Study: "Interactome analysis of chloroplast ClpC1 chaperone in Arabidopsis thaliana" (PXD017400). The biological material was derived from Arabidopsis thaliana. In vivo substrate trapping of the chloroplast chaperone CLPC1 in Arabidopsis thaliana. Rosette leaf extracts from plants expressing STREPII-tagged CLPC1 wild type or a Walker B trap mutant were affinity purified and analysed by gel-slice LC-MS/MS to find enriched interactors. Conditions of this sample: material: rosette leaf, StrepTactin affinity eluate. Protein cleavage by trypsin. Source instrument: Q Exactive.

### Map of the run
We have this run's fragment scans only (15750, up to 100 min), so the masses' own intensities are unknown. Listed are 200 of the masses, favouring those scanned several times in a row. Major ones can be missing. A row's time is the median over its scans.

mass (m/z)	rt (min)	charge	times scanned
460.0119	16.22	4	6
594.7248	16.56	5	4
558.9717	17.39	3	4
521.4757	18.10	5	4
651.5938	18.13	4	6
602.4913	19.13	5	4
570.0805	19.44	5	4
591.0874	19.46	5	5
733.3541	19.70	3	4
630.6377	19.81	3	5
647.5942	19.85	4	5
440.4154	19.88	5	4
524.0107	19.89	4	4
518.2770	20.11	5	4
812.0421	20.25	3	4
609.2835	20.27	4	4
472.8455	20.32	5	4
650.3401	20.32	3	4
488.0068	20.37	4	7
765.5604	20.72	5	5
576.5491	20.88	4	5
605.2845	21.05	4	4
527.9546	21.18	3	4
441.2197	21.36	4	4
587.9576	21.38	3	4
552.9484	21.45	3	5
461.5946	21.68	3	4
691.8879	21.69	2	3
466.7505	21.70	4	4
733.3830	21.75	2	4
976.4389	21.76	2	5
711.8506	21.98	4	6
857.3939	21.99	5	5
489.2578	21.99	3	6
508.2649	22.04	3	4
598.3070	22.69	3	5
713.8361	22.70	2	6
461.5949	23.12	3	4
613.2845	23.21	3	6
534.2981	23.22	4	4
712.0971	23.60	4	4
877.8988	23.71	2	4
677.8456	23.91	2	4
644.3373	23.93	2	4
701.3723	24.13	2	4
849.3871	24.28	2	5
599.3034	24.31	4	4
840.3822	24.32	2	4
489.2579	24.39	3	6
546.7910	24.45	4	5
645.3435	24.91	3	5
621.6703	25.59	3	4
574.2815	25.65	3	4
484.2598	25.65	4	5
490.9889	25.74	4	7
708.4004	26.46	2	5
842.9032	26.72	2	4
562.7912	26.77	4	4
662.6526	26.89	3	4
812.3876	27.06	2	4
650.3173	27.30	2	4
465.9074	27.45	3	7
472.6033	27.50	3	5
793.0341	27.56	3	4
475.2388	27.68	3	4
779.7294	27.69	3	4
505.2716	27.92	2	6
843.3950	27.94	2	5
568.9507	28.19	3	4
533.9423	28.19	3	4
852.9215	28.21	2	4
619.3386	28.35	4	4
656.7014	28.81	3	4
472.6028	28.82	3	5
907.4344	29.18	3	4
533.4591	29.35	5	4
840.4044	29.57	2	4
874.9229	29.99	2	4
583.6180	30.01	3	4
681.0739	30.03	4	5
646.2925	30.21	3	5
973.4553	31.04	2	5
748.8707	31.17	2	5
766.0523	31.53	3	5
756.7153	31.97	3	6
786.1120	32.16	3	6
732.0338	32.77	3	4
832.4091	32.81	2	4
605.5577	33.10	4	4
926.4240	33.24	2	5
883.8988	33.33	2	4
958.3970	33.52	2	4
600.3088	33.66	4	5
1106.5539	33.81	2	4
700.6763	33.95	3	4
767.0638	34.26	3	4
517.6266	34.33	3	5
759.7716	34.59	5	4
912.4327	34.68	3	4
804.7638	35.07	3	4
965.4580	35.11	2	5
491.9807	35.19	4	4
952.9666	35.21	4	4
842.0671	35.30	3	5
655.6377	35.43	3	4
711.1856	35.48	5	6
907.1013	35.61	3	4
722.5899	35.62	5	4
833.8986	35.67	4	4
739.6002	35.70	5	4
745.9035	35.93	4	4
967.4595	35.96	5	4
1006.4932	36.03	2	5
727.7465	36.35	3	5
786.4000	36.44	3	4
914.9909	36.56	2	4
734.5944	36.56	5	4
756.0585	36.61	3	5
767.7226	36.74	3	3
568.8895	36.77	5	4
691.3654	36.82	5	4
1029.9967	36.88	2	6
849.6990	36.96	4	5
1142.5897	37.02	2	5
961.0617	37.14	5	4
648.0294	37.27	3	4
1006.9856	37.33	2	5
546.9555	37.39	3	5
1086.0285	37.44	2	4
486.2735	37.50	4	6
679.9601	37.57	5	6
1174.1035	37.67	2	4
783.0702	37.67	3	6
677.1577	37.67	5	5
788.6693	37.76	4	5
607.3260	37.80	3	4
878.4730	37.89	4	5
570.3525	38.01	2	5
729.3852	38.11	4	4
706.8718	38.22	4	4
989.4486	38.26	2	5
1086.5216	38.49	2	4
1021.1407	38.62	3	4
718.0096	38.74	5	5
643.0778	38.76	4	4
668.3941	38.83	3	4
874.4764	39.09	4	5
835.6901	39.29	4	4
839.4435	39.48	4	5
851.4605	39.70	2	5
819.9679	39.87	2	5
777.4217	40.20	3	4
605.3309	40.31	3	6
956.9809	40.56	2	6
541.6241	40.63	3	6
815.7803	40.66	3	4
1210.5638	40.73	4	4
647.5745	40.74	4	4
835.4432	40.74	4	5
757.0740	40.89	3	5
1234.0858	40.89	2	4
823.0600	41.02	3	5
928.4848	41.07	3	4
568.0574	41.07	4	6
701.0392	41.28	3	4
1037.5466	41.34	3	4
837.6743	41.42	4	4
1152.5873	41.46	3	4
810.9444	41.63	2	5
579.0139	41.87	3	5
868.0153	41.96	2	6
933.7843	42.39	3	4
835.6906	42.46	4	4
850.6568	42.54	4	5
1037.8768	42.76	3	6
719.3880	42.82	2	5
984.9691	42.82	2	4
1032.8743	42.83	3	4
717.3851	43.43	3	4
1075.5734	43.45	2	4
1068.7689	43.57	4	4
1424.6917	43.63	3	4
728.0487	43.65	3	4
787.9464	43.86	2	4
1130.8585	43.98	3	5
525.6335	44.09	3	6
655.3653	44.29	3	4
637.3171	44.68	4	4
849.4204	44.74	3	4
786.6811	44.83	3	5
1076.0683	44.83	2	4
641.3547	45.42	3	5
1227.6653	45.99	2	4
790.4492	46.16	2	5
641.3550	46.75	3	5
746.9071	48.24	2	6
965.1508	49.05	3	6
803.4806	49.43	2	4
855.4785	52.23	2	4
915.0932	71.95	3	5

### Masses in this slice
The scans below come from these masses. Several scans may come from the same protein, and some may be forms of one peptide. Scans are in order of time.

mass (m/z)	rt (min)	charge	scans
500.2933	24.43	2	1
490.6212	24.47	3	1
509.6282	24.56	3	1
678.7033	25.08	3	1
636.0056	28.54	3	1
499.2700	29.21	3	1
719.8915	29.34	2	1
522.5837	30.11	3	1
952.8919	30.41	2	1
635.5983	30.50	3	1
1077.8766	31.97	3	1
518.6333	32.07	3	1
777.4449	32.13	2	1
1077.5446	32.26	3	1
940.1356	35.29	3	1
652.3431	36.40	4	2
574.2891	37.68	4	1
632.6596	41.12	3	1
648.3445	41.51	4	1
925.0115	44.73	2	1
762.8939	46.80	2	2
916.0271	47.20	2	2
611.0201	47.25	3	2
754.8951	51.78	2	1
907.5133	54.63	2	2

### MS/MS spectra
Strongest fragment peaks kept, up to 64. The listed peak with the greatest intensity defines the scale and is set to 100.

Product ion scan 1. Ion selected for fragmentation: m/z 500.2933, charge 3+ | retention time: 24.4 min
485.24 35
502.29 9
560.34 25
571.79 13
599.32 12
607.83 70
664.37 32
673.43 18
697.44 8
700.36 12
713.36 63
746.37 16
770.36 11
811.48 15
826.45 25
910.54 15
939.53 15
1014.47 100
Explained peaks: 485.24 (b4); 560.34 (y5); 673.43 (y6); 713.36 (b6); 826.45 (b7); 939.53 (b8)
Proposed sequence: RDVNLDLIKVEGK - probable

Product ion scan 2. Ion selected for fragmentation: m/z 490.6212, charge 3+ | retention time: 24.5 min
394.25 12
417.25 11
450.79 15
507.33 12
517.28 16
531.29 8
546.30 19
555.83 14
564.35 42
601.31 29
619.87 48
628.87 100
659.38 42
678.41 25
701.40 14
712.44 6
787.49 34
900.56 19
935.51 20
Explained peaks: 394.25 (y6 2+); 417.25 (y3); 450.79 (y7 2+); 507.33 (y8 2+); 546.30 (y4); 555.83 (y9-NH3 2+); 564.35 (y9 2+); 619.87 (y10-H2O 2+); 628.87 (y10 2+); 659.38 (y5); 678.41 (y11 2+); 787.49 (y6); 900.56 (y7)
Proposed sequence: GGVENLLKLENRK - confident

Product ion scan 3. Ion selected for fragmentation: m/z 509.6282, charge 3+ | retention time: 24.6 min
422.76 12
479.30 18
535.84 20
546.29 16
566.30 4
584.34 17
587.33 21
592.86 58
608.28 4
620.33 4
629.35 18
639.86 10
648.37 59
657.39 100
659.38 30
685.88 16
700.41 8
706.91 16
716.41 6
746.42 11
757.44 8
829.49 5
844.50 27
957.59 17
Relative to scan 2, the neutral mass is about 57.02 Da heavier. Recurring here: scan 2's y4 and y5. Moved by the same mass, divided by the ion's charge: that scan's y6 to 844.50, y6 2+ to 422.76, y7 to 957.59, y7 2+ to 479.30, y8 2+ to 535.84.
Explained peaks: 422.76 (y6 2+); 479.30 (y7 2+); 535.84 (y8 2+); 546.29 (y4); 584.34 (y9-NH3 2+); 592.86 (y9 2+); 648.37 (y10-H2O 2+); 657.39 (y10 2+); 659.38 (y5); 706.91 (y11 2+); 844.50 (y6); 957.59 (y7)
Proposed sequence: GGVENLLK(cam)LENRK - likely

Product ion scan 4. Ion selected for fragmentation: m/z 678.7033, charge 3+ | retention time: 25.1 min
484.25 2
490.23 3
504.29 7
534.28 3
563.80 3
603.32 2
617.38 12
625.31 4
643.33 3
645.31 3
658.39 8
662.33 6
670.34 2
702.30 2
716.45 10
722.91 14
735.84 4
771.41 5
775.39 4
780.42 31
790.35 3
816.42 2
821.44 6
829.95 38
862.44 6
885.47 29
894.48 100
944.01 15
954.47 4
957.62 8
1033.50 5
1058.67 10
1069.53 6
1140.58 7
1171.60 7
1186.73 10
Explained peaks: 504.29 (y4); 617.38 (y5); 658.39 (y11 2+); 716.45 (y6); 722.91 (y12 2+); 771.41 (y13-H2O 2+); 780.42 (y13 2+); 821.44 (y14-NH3 2+); 829.95 (y14 2+); 885.47 (y15-H2O 2+); 894.48 (y15 2+); 944.01 (y16 2+); 957.62 (y8); 1058.67 (y9); 1186.73 (y10)
Proposed sequence: FVEVDEEQTKLVLSNRK - confident

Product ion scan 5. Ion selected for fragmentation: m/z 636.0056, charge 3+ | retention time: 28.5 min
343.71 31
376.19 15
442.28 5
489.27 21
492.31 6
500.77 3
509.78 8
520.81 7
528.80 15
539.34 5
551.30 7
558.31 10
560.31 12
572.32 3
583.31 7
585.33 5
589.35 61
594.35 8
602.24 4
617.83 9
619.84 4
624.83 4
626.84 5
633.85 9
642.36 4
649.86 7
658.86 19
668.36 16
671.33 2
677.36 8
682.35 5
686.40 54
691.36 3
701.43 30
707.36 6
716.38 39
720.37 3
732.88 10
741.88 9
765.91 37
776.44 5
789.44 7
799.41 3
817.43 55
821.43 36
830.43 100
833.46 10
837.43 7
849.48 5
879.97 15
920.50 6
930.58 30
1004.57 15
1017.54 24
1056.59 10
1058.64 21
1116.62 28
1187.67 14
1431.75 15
Relative to scan 4, this peptide measures about 128.09 Da lighter. Shifted by that mass, divided by the ion's charge: that scan's y9 to 930.58 (y8 here), y10 to 1058.64 (y9 here), y11 2+ to 594.35 (y10 2+ here), y12 2+ to 658.86 (y11 2+ here), y13 2+ to 716.38 (y12 2+ here).
Explained peaks: 376.19 (b3); 520.81 (y9-H2O 2+); 585.33 (y10-H2O 2+); 594.35 (y10 2+); 649.86 (y11-H2O 2+); 658.86 (y11 2+); 701.43 (y6); 707.36 (y12-H2O 2+); 716.38 (y12 2+); 765.91 (b13 2+); 821.43 (y14-H2O 2+); 830.43 (y14 2+); 879.97 (y15 2+); 930.58 (y8); 1058.64 (y9); 1187.67 (y10); 1431.75 (y12)
Proposed sequence: FVEVDEEQTKLVLSNR - confident

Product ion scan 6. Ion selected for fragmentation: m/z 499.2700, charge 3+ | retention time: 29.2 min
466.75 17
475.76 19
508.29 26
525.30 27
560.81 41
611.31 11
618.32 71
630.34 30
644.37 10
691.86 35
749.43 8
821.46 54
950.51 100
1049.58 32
Explained peaks: 466.75 (y7-H2O 2+); 475.76 (y7 2+); 508.29 (y4); 525.30 (y8 2+); 560.81 (y9 2+); 618.32 (y10 2+); 691.86 (y11 2+); 821.46 (y6); 950.51 (y7); 1049.58 (y8)
Proposed sequence: LFDAVEK(cam)QYGIR - likely

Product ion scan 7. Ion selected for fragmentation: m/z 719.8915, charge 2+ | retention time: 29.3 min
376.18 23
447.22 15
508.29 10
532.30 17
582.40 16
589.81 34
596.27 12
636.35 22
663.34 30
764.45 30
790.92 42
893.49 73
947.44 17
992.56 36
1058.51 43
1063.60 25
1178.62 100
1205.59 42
Explained peaks: 376.18 (b3); 447.22 (b4); 508.29 (y4); 532.30 (y9 2+); 589.81 (y10 2+); 636.35 (y5); 663.34 (y11 2+); 764.45 (y6); 893.49 (y7); 992.56 (y8); 1063.60 (y9); 1178.62 (y10)
Proposed sequence: LFDAVEKQYGIR - confident

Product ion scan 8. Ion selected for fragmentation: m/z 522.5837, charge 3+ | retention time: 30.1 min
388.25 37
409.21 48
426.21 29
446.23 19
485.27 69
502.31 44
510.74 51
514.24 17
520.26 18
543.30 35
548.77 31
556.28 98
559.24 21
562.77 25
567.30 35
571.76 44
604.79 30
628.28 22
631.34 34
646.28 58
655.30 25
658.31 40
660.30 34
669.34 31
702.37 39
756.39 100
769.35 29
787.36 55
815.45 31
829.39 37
Explained peaks: 388.25 (y4); 426.21 (y8 2+); 485.27 (y5-NH3); 502.31 (y5); 604.79 (y11 2+); 655.30 (y6); 660.30 (y12-H2O 2+)
Proposed sequence: EVELEDPVENIGAK with an aluminium ion in place of three protons (+23.958 Da); the site is not settled - possible / DSNKNSYSIFFDK with an M+1 precursor - unlikely
Another sequence also explains some of the peaks.

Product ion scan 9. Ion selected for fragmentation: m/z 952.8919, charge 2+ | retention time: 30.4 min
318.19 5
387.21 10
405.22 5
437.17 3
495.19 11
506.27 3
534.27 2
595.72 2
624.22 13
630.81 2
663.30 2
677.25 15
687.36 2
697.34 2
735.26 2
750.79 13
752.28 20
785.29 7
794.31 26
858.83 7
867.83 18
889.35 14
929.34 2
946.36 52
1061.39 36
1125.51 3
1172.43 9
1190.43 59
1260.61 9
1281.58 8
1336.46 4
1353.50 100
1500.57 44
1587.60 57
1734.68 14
Explained peaks: 387.21 (b4-H2O); 495.19 (y3); 534.27 (b5-H2O); 595.72 (y9 2+); 624.22 (y4); 677.25 (y10 2+); 697.34 (b6-H2O); 735.26 (y5-NH3); 750.79 (y11 2+); 752.28 (y5); 785.29 (y12-H2O 2+); 794.31 (y12 2+); 858.83 (y13-H2O 2+); 867.83 (y13 2+); 889.35 (y6); 929.34 (y7-NH3); 946.36 (y7); 1061.39 (y8); 1172.43 (y9-H2O); 1190.43 (y9); 1336.46 (y10-NH3); 1353.50 (y10); 1500.57 (y11); 1587.60 (y12); 1734.68 (y13)
Proposed sequence: GLFSFYEDGHQEC(cam)C(cam)R - confident

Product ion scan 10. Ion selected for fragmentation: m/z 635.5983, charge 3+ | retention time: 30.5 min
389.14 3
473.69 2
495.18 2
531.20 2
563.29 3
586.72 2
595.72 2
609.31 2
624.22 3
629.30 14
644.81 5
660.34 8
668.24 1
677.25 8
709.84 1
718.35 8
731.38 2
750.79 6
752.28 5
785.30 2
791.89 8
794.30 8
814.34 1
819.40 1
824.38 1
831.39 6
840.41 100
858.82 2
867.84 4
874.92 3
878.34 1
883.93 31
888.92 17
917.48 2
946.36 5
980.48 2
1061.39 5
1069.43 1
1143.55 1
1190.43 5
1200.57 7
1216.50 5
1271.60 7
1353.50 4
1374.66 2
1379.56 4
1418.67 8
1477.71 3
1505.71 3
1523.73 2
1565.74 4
Same neutral mass as scan 9, at another charge and at about the same time. The peaks in common include that scan's y8, y9, y9 2+, y10, y10 2+, y11 2+, y12 2+ and y13 2+.
Explained peaks: 495.18 (y3); 531.20 (y8 2+); 586.72 (y9-H2O 2+); 595.72 (y9 2+); 624.22 (y4); 668.24 (y10-H2O 2+); 677.25 (y10 2+); 750.79 (y11 2+); 752.28 (y5); 785.30 (y12-H2O 2+); 794.30 (y12 2+); 867.84 (y13 2+); 946.36 (y7); 1061.39 (y8); 1190.43 (y9); 1353.50 (y10)
Proposed sequence: GLFSFYEDGHQEC(cam)C(cam)R - confident

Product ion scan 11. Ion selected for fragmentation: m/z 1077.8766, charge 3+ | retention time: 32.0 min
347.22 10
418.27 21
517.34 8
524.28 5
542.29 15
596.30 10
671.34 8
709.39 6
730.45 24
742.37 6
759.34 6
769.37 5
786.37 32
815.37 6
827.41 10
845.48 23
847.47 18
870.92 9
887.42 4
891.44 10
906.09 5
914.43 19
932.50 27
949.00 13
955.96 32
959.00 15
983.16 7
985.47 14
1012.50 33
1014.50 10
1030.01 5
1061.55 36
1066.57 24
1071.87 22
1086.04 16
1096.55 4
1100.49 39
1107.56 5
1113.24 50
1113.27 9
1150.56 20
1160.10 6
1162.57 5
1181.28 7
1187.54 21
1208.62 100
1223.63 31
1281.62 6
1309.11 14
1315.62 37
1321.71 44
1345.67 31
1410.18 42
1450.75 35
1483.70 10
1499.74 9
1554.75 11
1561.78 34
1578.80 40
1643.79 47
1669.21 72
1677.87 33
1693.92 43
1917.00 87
Explained peaks: 418.27 (y4); 517.34 (y5); 524.28 (b5-H2O); 542.29 (b5); 596.30 (y11-NH3 2+); 671.34 (b6); 730.45 (y7); 769.37 (b16-NH3 2+); 786.37 (b7); 827.41 (b17 2+); 845.48 (y8); 891.44 (b18 2+); 914.43 (b9); 932.50 (y9); 955.96 (b19 2+); 959.00 (y18 2+); 983.16 (y28 3+); 985.47 (b10); 1012.50 (b20 2+); 1061.55 (y10); 1066.57 (y20 2+); 1071.87 (precursor-H2O 3+); 1086.04 (b21 2+); 1100.49 (b11); 1150.56 (b22 2+); 1187.54 (b12); 1208.62 (y11); 1223.63 (y24 2+); 1315.62 (b13); 1321.71 (y12); 1345.67 (y26 2+); 1410.18 (y27 2+); 1450.75 (y13); 1483.70 (b15); 1499.74 (b29 2+); 1554.75 (b16); 1561.78 (y14-NH3); 1578.80 (y14); 1677.87 (y15); 1917.00 (y18)
Proposed sequence: GNIKEEDGAADSKPAAVQEIFESN(deam)NVVALSK - probable

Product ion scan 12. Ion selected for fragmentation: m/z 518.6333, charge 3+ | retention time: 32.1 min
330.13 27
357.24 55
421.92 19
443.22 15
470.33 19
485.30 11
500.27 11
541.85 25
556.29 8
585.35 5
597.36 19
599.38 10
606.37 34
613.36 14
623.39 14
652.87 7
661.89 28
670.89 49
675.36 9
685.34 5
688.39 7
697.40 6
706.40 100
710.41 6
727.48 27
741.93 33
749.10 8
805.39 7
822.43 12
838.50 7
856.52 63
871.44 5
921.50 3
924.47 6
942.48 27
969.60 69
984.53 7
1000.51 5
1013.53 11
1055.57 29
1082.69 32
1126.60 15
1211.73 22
Explained peaks: 330.13 (int AEE); 357.24 (y3); 443.22 (int AEEL); 470.33 (y4); 485.30 (y8 2+); 500.27 (int LEKE); 541.85 (y9 2+); 597.36 (y10-H2O 2+); 599.38 (y5); 606.37 (y10 2+); 661.89 (y11-H2O 2+); 670.89 (y11 2+); 697.40 (y12-H2O 2+); 706.40 (y12 2+); 727.48 (y6); 741.93 (y13 2+); 838.50 (y7-H2O); 856.52 (y7); 969.60 (y8); 1082.69 (y9); 1211.73 (y10)
Proposed sequence: AAAEELLEKEIPLK - confident

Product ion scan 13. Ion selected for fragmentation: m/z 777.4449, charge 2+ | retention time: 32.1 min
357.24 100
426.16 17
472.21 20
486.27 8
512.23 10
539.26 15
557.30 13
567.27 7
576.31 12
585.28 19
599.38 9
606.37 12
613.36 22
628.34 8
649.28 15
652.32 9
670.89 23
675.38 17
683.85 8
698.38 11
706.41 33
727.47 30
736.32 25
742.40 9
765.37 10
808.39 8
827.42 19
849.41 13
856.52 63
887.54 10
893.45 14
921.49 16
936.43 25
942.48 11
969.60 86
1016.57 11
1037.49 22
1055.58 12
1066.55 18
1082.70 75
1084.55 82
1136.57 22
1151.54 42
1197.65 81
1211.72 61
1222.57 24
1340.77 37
The same neutral mass as scan 12, at another charge and at about the same time. Recurring here: that scan's y6, y7, y8, y9, y10, y10 2+, y11 2+ and y12 2+.
Explained peaks: 472.21 (b5); 567.27 (b6-H2O); 585.28 (b6); 599.38 (y5); 606.37 (y10 2+); 670.89 (y11 2+); 698.38 (b7); 706.41 (y12 2+); 727.47 (y6); 827.42 (b8); 856.52 (y7); 969.60 (y8); 1066.55 (b10-H2O); 1082.70 (y9); 1084.55 (b10); 1197.65 (b11); 1211.72 (y10); 1340.77 (y11)
Proposed sequence: AAAEELLEKEIPLK - confident

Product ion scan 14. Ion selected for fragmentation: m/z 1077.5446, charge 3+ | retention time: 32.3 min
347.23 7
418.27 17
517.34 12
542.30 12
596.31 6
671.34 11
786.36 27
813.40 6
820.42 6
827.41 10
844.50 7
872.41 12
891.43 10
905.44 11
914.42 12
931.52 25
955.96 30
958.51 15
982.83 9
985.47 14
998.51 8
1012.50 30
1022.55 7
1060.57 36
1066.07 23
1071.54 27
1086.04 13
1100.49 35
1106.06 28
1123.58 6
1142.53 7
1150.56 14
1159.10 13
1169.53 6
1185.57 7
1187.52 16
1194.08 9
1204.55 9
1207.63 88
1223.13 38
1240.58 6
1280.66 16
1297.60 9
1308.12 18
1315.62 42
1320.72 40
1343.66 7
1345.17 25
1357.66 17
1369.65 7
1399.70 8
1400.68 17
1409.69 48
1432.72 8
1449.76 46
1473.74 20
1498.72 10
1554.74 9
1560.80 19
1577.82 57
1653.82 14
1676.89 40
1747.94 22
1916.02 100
Against scan 11, this peptide measures about 1.00 Da lighter. Recurring here: scan 11's b17 2+, b18 2+, b19 2+, b20 2+, b21 2+, b22 2+, y4 and y5. Moved by the same mass: that scan's y9 to 931.52, y10 to 1060.57, y11 to 1207.63, y12 to 1320.72, y13 to 1449.76.
Explained peaks: 347.23 (y3); 418.27 (y4); 517.34 (y5); 542.30 (b5); 596.31 (int PAAVQE); 671.34 (b6); 786.36 (b7); 827.41 (b17 2+); 844.50 (y8); 891.43 (b18 2+); 914.42 (b9); 931.52 (y9); 955.96 (b19 2+); 958.51 (y18 2+); 982.83 (y28 3+); 985.47 (b10); 1012.50 (b20 2+); 1022.55 (y19 2+); 1060.57 (y10); 1066.07 (y20 2+); 1071.54 (precursor-H2O 3+); 1086.04 (b21 2+); 1100.49 (b11); 1123.58 (y21 2+); 1150.56 (b22 2+); 1159.10 (y22 2+); 1185.57 (b23-NH3 2+); 1187.52 (b12); 1194.08 (b23 2+); 1207.63 (y11); 1223.13 (y24 2+); 1280.66 (y25 2+); 1297.60 (b13-H2O); 1308.12 (b25 2+); 1315.62 (b13); 1320.72 (y12); 1345.17 (y26 2+); 1357.66 (b26 2+); 1400.68 (y27-H2O 2+); 1409.69 (y27 2+); 1432.72 (y13-NH3); 1449.76 (y13); 1473.74 (y28 2+); 1554.74 (b16); 1560.80 (y14-NH3); 1577.82 (y14); 1653.82 (b17); 1676.89 (y15); 1747.94 (y16); 1916.02 (y18)
Proposed sequence: GNIKEEDGAADSKPAAVQEIFESNNVVALSK - confident

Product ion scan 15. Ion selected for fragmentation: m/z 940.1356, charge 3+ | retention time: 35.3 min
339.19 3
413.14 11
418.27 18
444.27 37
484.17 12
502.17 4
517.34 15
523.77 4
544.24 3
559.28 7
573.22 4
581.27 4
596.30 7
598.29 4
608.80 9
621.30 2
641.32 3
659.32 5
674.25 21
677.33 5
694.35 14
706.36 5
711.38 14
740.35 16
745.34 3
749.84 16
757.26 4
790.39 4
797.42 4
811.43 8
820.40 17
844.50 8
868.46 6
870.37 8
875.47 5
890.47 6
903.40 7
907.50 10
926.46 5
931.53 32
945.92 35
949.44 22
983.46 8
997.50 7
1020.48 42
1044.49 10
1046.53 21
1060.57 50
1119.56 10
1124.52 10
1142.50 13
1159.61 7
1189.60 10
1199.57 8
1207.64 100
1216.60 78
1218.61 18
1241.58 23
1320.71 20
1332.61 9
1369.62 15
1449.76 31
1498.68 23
Relative to scan 14, this peptide measures about 412.23 Da lighter. Shared peaks include that scan's y4, y5, y8, y9, y10, y11, y12 and y13. Shifted by that mass, divided by the ion's charge: scan 14's b16 to 1142.50 (b12 here), b17 to 1241.58 (b13 here), b19 2+ to 749.84 (b15 2+ here).
Explained peaks: 413.14 (b4-H2O); 418.27 (y4); 484.17 (b5-H2O); 502.17 (b5); 517.34 (y5); 573.22 (b6); 749.84 (b15 2+); 757.26 (b8-H2O); 844.50 (y8); 931.53 (y9); 1060.57 (y10); 1142.50 (b12); 1207.64 (y11); 1241.58 (b13); 1320.71 (y12); 1369.62 (b14); 1449.76 (y13); 1498.68 (b15)
Proposed sequence: EEDGAADSKPAAVQEIFESNNVVALSK - probable

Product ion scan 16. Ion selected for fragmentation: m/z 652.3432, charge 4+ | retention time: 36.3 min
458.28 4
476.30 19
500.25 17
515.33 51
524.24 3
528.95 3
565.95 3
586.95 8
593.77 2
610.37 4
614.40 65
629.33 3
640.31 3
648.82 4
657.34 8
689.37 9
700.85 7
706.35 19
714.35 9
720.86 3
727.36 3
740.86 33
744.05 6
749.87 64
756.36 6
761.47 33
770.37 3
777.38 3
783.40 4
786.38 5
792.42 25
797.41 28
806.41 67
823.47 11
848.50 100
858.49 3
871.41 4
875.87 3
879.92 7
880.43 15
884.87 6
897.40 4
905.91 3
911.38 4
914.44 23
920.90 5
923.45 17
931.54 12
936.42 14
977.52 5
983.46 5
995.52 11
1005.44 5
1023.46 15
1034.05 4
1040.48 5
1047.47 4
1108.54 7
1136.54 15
Explained peaks: 458.28 (b4-H2O); 500.25 (b13 3+); 515.33 (y4); 586.95 (b15 3+); 614.40 (y5); 706.35 (b12 2+); 740.86 (b13-H2O 2+); 749.87 (b13 2+); 761.47 (y6); 797.41 (b14-H2O 2+); 806.41 (b14 2+); 848.50 (y7); 871.41 (b15-NH3 2+); 879.92 (b15 2+); 914.44 (b16-H2O 2+); 923.45 (b16 2+); 931.54 (y8-CH4SO); 977.52 (y8-H2O)
Proposed sequence: AIKYPSEHRDVDSLM(ox)SFVNLLR - probable

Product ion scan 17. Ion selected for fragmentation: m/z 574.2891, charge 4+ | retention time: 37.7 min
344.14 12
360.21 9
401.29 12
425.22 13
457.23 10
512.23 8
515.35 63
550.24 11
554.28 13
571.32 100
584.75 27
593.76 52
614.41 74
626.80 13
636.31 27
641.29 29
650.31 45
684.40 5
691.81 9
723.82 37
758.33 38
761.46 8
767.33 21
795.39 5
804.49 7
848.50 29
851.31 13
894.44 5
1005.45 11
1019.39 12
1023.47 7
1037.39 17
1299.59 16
Against scan 16, this peptide measures about 312.22 Da lighter. Recurring here: scan 16's y6 and y7. Shifted by that mass, divided by the ion's charge: scan 16's b12 2+ to 550.24 (b9 2+ here), b13 2+ to 593.76 (b10 2+ here), b14 2+ to 650.31 (b11 2+ here), b15 2+ to 723.82 (b12 2+ here), b16 2+ to 767.33 (b13 2+ here).
Explained peaks: 401.29 (y3); 550.24 (b9 2+); 584.75 (b10-H2O 2+); 593.76 (b10 2+); 641.29 (b11-H2O 2+); 650.31 (b11 2+); 723.82 (b12 2+); 758.33 (b13-H2O 2+); 761.46 (y6); 767.33 (b13 2+); 848.50 (y7); 1299.59 (b11)
Proposed sequence: YPSEHRDVDSLM(ox)SFVNLLR - probable

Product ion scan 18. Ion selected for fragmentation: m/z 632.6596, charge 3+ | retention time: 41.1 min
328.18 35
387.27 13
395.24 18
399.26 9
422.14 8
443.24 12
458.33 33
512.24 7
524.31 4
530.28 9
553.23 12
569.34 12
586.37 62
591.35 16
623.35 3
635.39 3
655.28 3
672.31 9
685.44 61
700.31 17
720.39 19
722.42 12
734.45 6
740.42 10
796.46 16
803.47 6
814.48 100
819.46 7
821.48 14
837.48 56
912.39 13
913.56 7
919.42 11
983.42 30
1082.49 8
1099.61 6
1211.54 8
Explained peaks: 387.27 (y3); 553.23 (b4); 569.34 (y5-NH3); 586.37 (y5); 672.31 (a5); 685.44 (y6); 700.31 (b5); 796.46 (y7-H2O); 814.48 (y7); 912.39 (b7); 913.56 (y8); 919.42 (b8-CH4SO); 983.42 (b8); 1082.49 (b9); 1099.61 (y10); 1211.54 (b10)
Proposed sequence: IEYM(ox)FPDAVEVQALVR - confident
Another precursor seems to contribute: LVDVPPLSPVEV, 2+, precursor 632.37. Ions: 524.31 (b5); 530.28 (y5); 734.45 (b7); 740.42 (y7); 821.48 (b8); 837.48 (y8)

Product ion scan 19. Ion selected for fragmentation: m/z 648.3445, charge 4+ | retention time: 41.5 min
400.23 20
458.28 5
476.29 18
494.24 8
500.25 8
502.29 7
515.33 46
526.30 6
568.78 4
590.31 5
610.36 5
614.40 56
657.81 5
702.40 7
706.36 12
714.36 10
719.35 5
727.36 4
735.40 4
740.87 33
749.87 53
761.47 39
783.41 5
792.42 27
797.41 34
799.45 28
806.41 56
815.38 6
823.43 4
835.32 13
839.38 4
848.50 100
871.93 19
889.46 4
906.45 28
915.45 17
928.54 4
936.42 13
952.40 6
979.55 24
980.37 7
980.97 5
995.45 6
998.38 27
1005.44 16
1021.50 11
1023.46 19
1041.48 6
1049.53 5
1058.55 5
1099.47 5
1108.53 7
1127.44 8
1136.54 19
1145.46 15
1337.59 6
Against scan 16, the neutral mass is about 15.99 Da lighter. Recurring here: scan 16's b12 2+, b13 2+, b13 3+, b14 2+, y4, y5, y6 and y7. Shifted by that mass, divided by the ion's charge: scan 16's b15 2+ to 871.93, b16 2+ to 915.45.
Explained peaks: 458.28 (b4-H2O); 476.29 (b4); 500.25 (b13 3+); 515.33 (y4); 590.31 (b10-H2O 2+); 614.40 (y5); 706.36 (b12 2+); 740.87 (b13-H2O 2+); 749.87 (b13 2+); 761.47 (y6); 797.41 (b14-H2O 2+); 806.41 (b14 2+); 848.50 (y7); 871.93 (b15 2+); 906.45 (b16-H2O 2+); 915.45 (b16 2+); 979.55 (y8); 1049.53 (y18-NH3 2+)
Proposed sequence: AIKYPSEHRDVDSLMSFVNLLR - probable

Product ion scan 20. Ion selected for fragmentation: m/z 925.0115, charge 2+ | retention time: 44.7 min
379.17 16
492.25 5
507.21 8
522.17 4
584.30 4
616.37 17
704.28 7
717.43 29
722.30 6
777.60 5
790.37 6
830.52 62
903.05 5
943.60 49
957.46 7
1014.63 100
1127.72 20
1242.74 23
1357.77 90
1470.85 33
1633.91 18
Explained peaks: 492.25 (b4); 507.21 (int YLDD); 616.37 (y6); 704.28 (b6-H2O); 717.43 (y7); 722.30 (b6); 830.52 (y8); 943.60 (y9); 1014.63 (y10); 1127.72 (y11); 1242.74 (y12); 1357.77 (y13); 1470.85 (y14); 1633.91 (y15)
Proposed sequence: SQYLDDIAILTGATVIR - confident

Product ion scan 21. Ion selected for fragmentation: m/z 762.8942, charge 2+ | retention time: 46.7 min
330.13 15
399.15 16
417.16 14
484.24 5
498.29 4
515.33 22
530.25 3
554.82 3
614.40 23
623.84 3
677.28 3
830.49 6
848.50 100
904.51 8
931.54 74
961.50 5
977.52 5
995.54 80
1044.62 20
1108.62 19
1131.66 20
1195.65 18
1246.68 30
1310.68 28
Compared with scan 16, the neutral mass is about 1081.57 Da lighter. Recurring here: that scan's y4, y5 and y7.
Explained peaks: 330.13 (b3); 399.15 (b4-H2O); 417.16 (b4); 515.33 (y4); 530.25 (b5); 554.82 (y9 2+); 614.40 (y5); 677.28 (b6); 830.49 (y7-H2O); 848.50 (y7); 931.54 (y8-CH4SO); 977.52 (y8-H2O); 995.54 (y8); 1044.62 (y9-CH4SO); 1108.62 (y9); 1131.66 (y10-CH4SO); 1195.65 (y10); 1246.68 (y11-CH4SO); 1310.68 (y11)
Proposed sequence: DVDSLM(ox)SFVNLLR - confident

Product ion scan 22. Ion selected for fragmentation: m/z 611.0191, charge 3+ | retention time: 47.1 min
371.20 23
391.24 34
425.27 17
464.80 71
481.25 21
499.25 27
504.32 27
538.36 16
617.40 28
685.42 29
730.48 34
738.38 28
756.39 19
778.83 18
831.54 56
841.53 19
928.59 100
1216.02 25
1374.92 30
Explained peaks: 371.20 (b3); 464.80 (y8 2+); 481.25 (b4-H2O); 499.25 (b4); 504.32 (y4); 538.36 (int PTILL); 617.40 (y5); 685.42 (int PTILLF); 730.48 (y6); 738.38 (b7-H2O); 756.39 (b7); 831.54 (y7); 928.59 (y8)
Proposed sequence: QELQLGSFPTILLFPK - confident

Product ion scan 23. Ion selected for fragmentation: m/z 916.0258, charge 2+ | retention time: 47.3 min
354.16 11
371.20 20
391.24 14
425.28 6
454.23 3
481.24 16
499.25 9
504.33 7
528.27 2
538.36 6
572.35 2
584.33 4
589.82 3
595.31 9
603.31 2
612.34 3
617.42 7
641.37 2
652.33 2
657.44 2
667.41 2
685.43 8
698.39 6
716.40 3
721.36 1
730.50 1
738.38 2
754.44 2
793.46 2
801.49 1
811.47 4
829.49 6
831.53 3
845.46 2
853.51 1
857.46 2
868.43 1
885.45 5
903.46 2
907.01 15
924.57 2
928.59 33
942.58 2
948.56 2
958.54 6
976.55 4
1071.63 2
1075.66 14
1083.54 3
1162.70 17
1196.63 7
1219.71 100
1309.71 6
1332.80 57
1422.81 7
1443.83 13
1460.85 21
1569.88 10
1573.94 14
Same neutral mass as scan 22, at another charge and at about the same time. The peaks in common include that scan's b4, y6, y7 and y8.
Explained peaks: 354.16 (b3-NH3); 391.24 (y3); 425.28 (int PTIL); 481.24 (b4-H2O); 499.25 (b4); 538.36 (int PTILL); 595.31 (b5-NH3); 612.34 (b5); 652.33 (b6-NH3); 685.43 (int PTILLF); 730.50 (y6); 738.38 (b7-H2O); 831.53 (y7); 885.45 (b8-H2O); 903.46 (b8); 907.01 (precursor-H2O 2+); 928.59 (y8); 1075.66 (y9); 1083.54 (b10-H2O); 1162.70 (y10); 1196.63 (b11-H2O); 1219.71 (y11); 1309.71 (b12-H2O); 1332.80 (y12); 1422.81 (b13-H2O); 1443.83 (y13-NH3); 1460.85 (y13); 1569.88 (b14-H2O); 1573.94 (y14)
Proposed sequence: QELQLGSFPTILLFPK - confident

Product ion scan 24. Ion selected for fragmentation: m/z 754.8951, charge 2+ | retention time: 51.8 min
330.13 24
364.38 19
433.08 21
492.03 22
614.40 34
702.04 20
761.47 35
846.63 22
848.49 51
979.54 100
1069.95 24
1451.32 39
Against scan 21, the neutral mass is about 16.00 Da lighter. Recurring here: scan 21's b3, y5 and y7. Shifted by that mass: that scan's y8 to 979.54.
Explained peaks: 330.13 (b3); 614.40 (y5); 761.47 (y6); 848.49 (y7); 979.54 (y8)
Proposed sequence: DVDSLMSFVNLLR - probable

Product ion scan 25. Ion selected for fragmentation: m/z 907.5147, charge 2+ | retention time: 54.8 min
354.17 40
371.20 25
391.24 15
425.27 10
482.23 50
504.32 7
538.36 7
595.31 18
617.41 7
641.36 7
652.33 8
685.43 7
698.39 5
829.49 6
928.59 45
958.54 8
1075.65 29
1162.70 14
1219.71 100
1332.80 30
Compared with scan 22, the neutral mass is about 17.02 Da lighter. The peaks in common include that scan's y4, y5 and y8. Moved by the same mass: that scan's b3 to 354.17, b4 to 482.23.
Explained peaks: 354.17 (b3); 391.24 (y3); 482.23 (b4); 504.32 (y4); 538.36 (int PTILL); 595.31 (b5); 617.41 (y5); 652.33 (b6); 685.43 (int PTILLF); 928.59 (y8); 1075.65 (y9); 1162.70 (y10); 1219.71 (y11); 1332.80 (y12)
Proposed sequence: (pyro)-QELQLGSFPTILLFPK - confident

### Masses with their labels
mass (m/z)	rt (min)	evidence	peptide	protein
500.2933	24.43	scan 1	RDVNLDLIKVEGK	CCT5
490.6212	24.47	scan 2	GGVENLLKLENRK	APR2
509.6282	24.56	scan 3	GGVENLLK(cam)LENRK (uncertain)	APR2, if the peptide is right
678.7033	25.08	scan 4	FVEVDEEQTKLVLSNRK	RPS1
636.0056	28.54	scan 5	FVEVDEEQTKLVLSNR	RPS1
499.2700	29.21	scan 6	LFDAVEK(cam)QYGIR (uncertain)	APR2, if the peptide is right
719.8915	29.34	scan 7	LFDAVEKQYGIR	APR2
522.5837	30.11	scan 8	EVELEDPVENIGAK plus an aluminium ion in place of three protons (+23.958 Da), site not determined (only a guess)	CPN60B2 (or a close relative), if the peptide is right
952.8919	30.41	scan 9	GLFSFYEDGHQEC(cam)C(cam)R	APR2 (or a close relative)
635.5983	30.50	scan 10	GLFSFYEDGHQEC(cam)C(cam)R	APR2 (or a close relative)
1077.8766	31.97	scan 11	GNIKEEDGAADSKPAAVQEIFESN(deam)NVVALSK	APR2
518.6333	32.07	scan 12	AAAEELLEKEIPLK	RPS1
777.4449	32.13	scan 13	AAAEELLEKEIPLK	RPS1
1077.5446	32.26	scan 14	GNIKEEDGAADSKPAAVQEIFESNNVVALSK	APR2
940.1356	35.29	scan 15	EEDGAADSKPAAVQEIFESNNVVALSK	APR2
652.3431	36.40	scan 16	AIKYPSEHRDVDSLM(ox)SFVNLLR	APR2
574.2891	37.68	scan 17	YPSEHRDVDSLM(ox)SFVNLLR	APR2
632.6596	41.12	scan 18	IEYM(ox)FPDAVEVQALVR	APR2 (or a close relative)
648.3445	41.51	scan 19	AIKYPSEHRDVDSLMSFVNLLR	APR2
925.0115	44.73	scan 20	SQYLDDIAILTGATVIR	CPN60B2 (or a close relative)
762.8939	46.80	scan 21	DVDSLM(ox)SFVNLLR	APR2
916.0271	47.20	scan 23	QELQLGSFPTILLFPK	APR2
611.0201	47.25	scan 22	QELQLGSFPTILLFPK	APR2
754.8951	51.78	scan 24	DVDSLMSFVNLLR	APR2
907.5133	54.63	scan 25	(pyro)-QELQLGSFPTILLFPK	APR2

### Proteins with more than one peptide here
- Scans 2, 7, 9, 10, 11, 14, 15, 16, 17, 18, 19, 21, 22, 23, 24 and 25: 10 peptides of 5'-adenylylsulfate reductase 2, chloroplastic (APR2, P92981). These scans cover residues 152-179, 182-196, 319-362, 413-428 and 433-454 of its 454 residues. 2 of the peptides could also come from a close relative. Scans 3 and 6 may belong here too.
- Scans 4, 5, 12 and 13: 3 peptides of Small ribosomal subunit protein bS1c (RPS1, Q93VC7). These scans cover residues 222-252 of its 416 residues.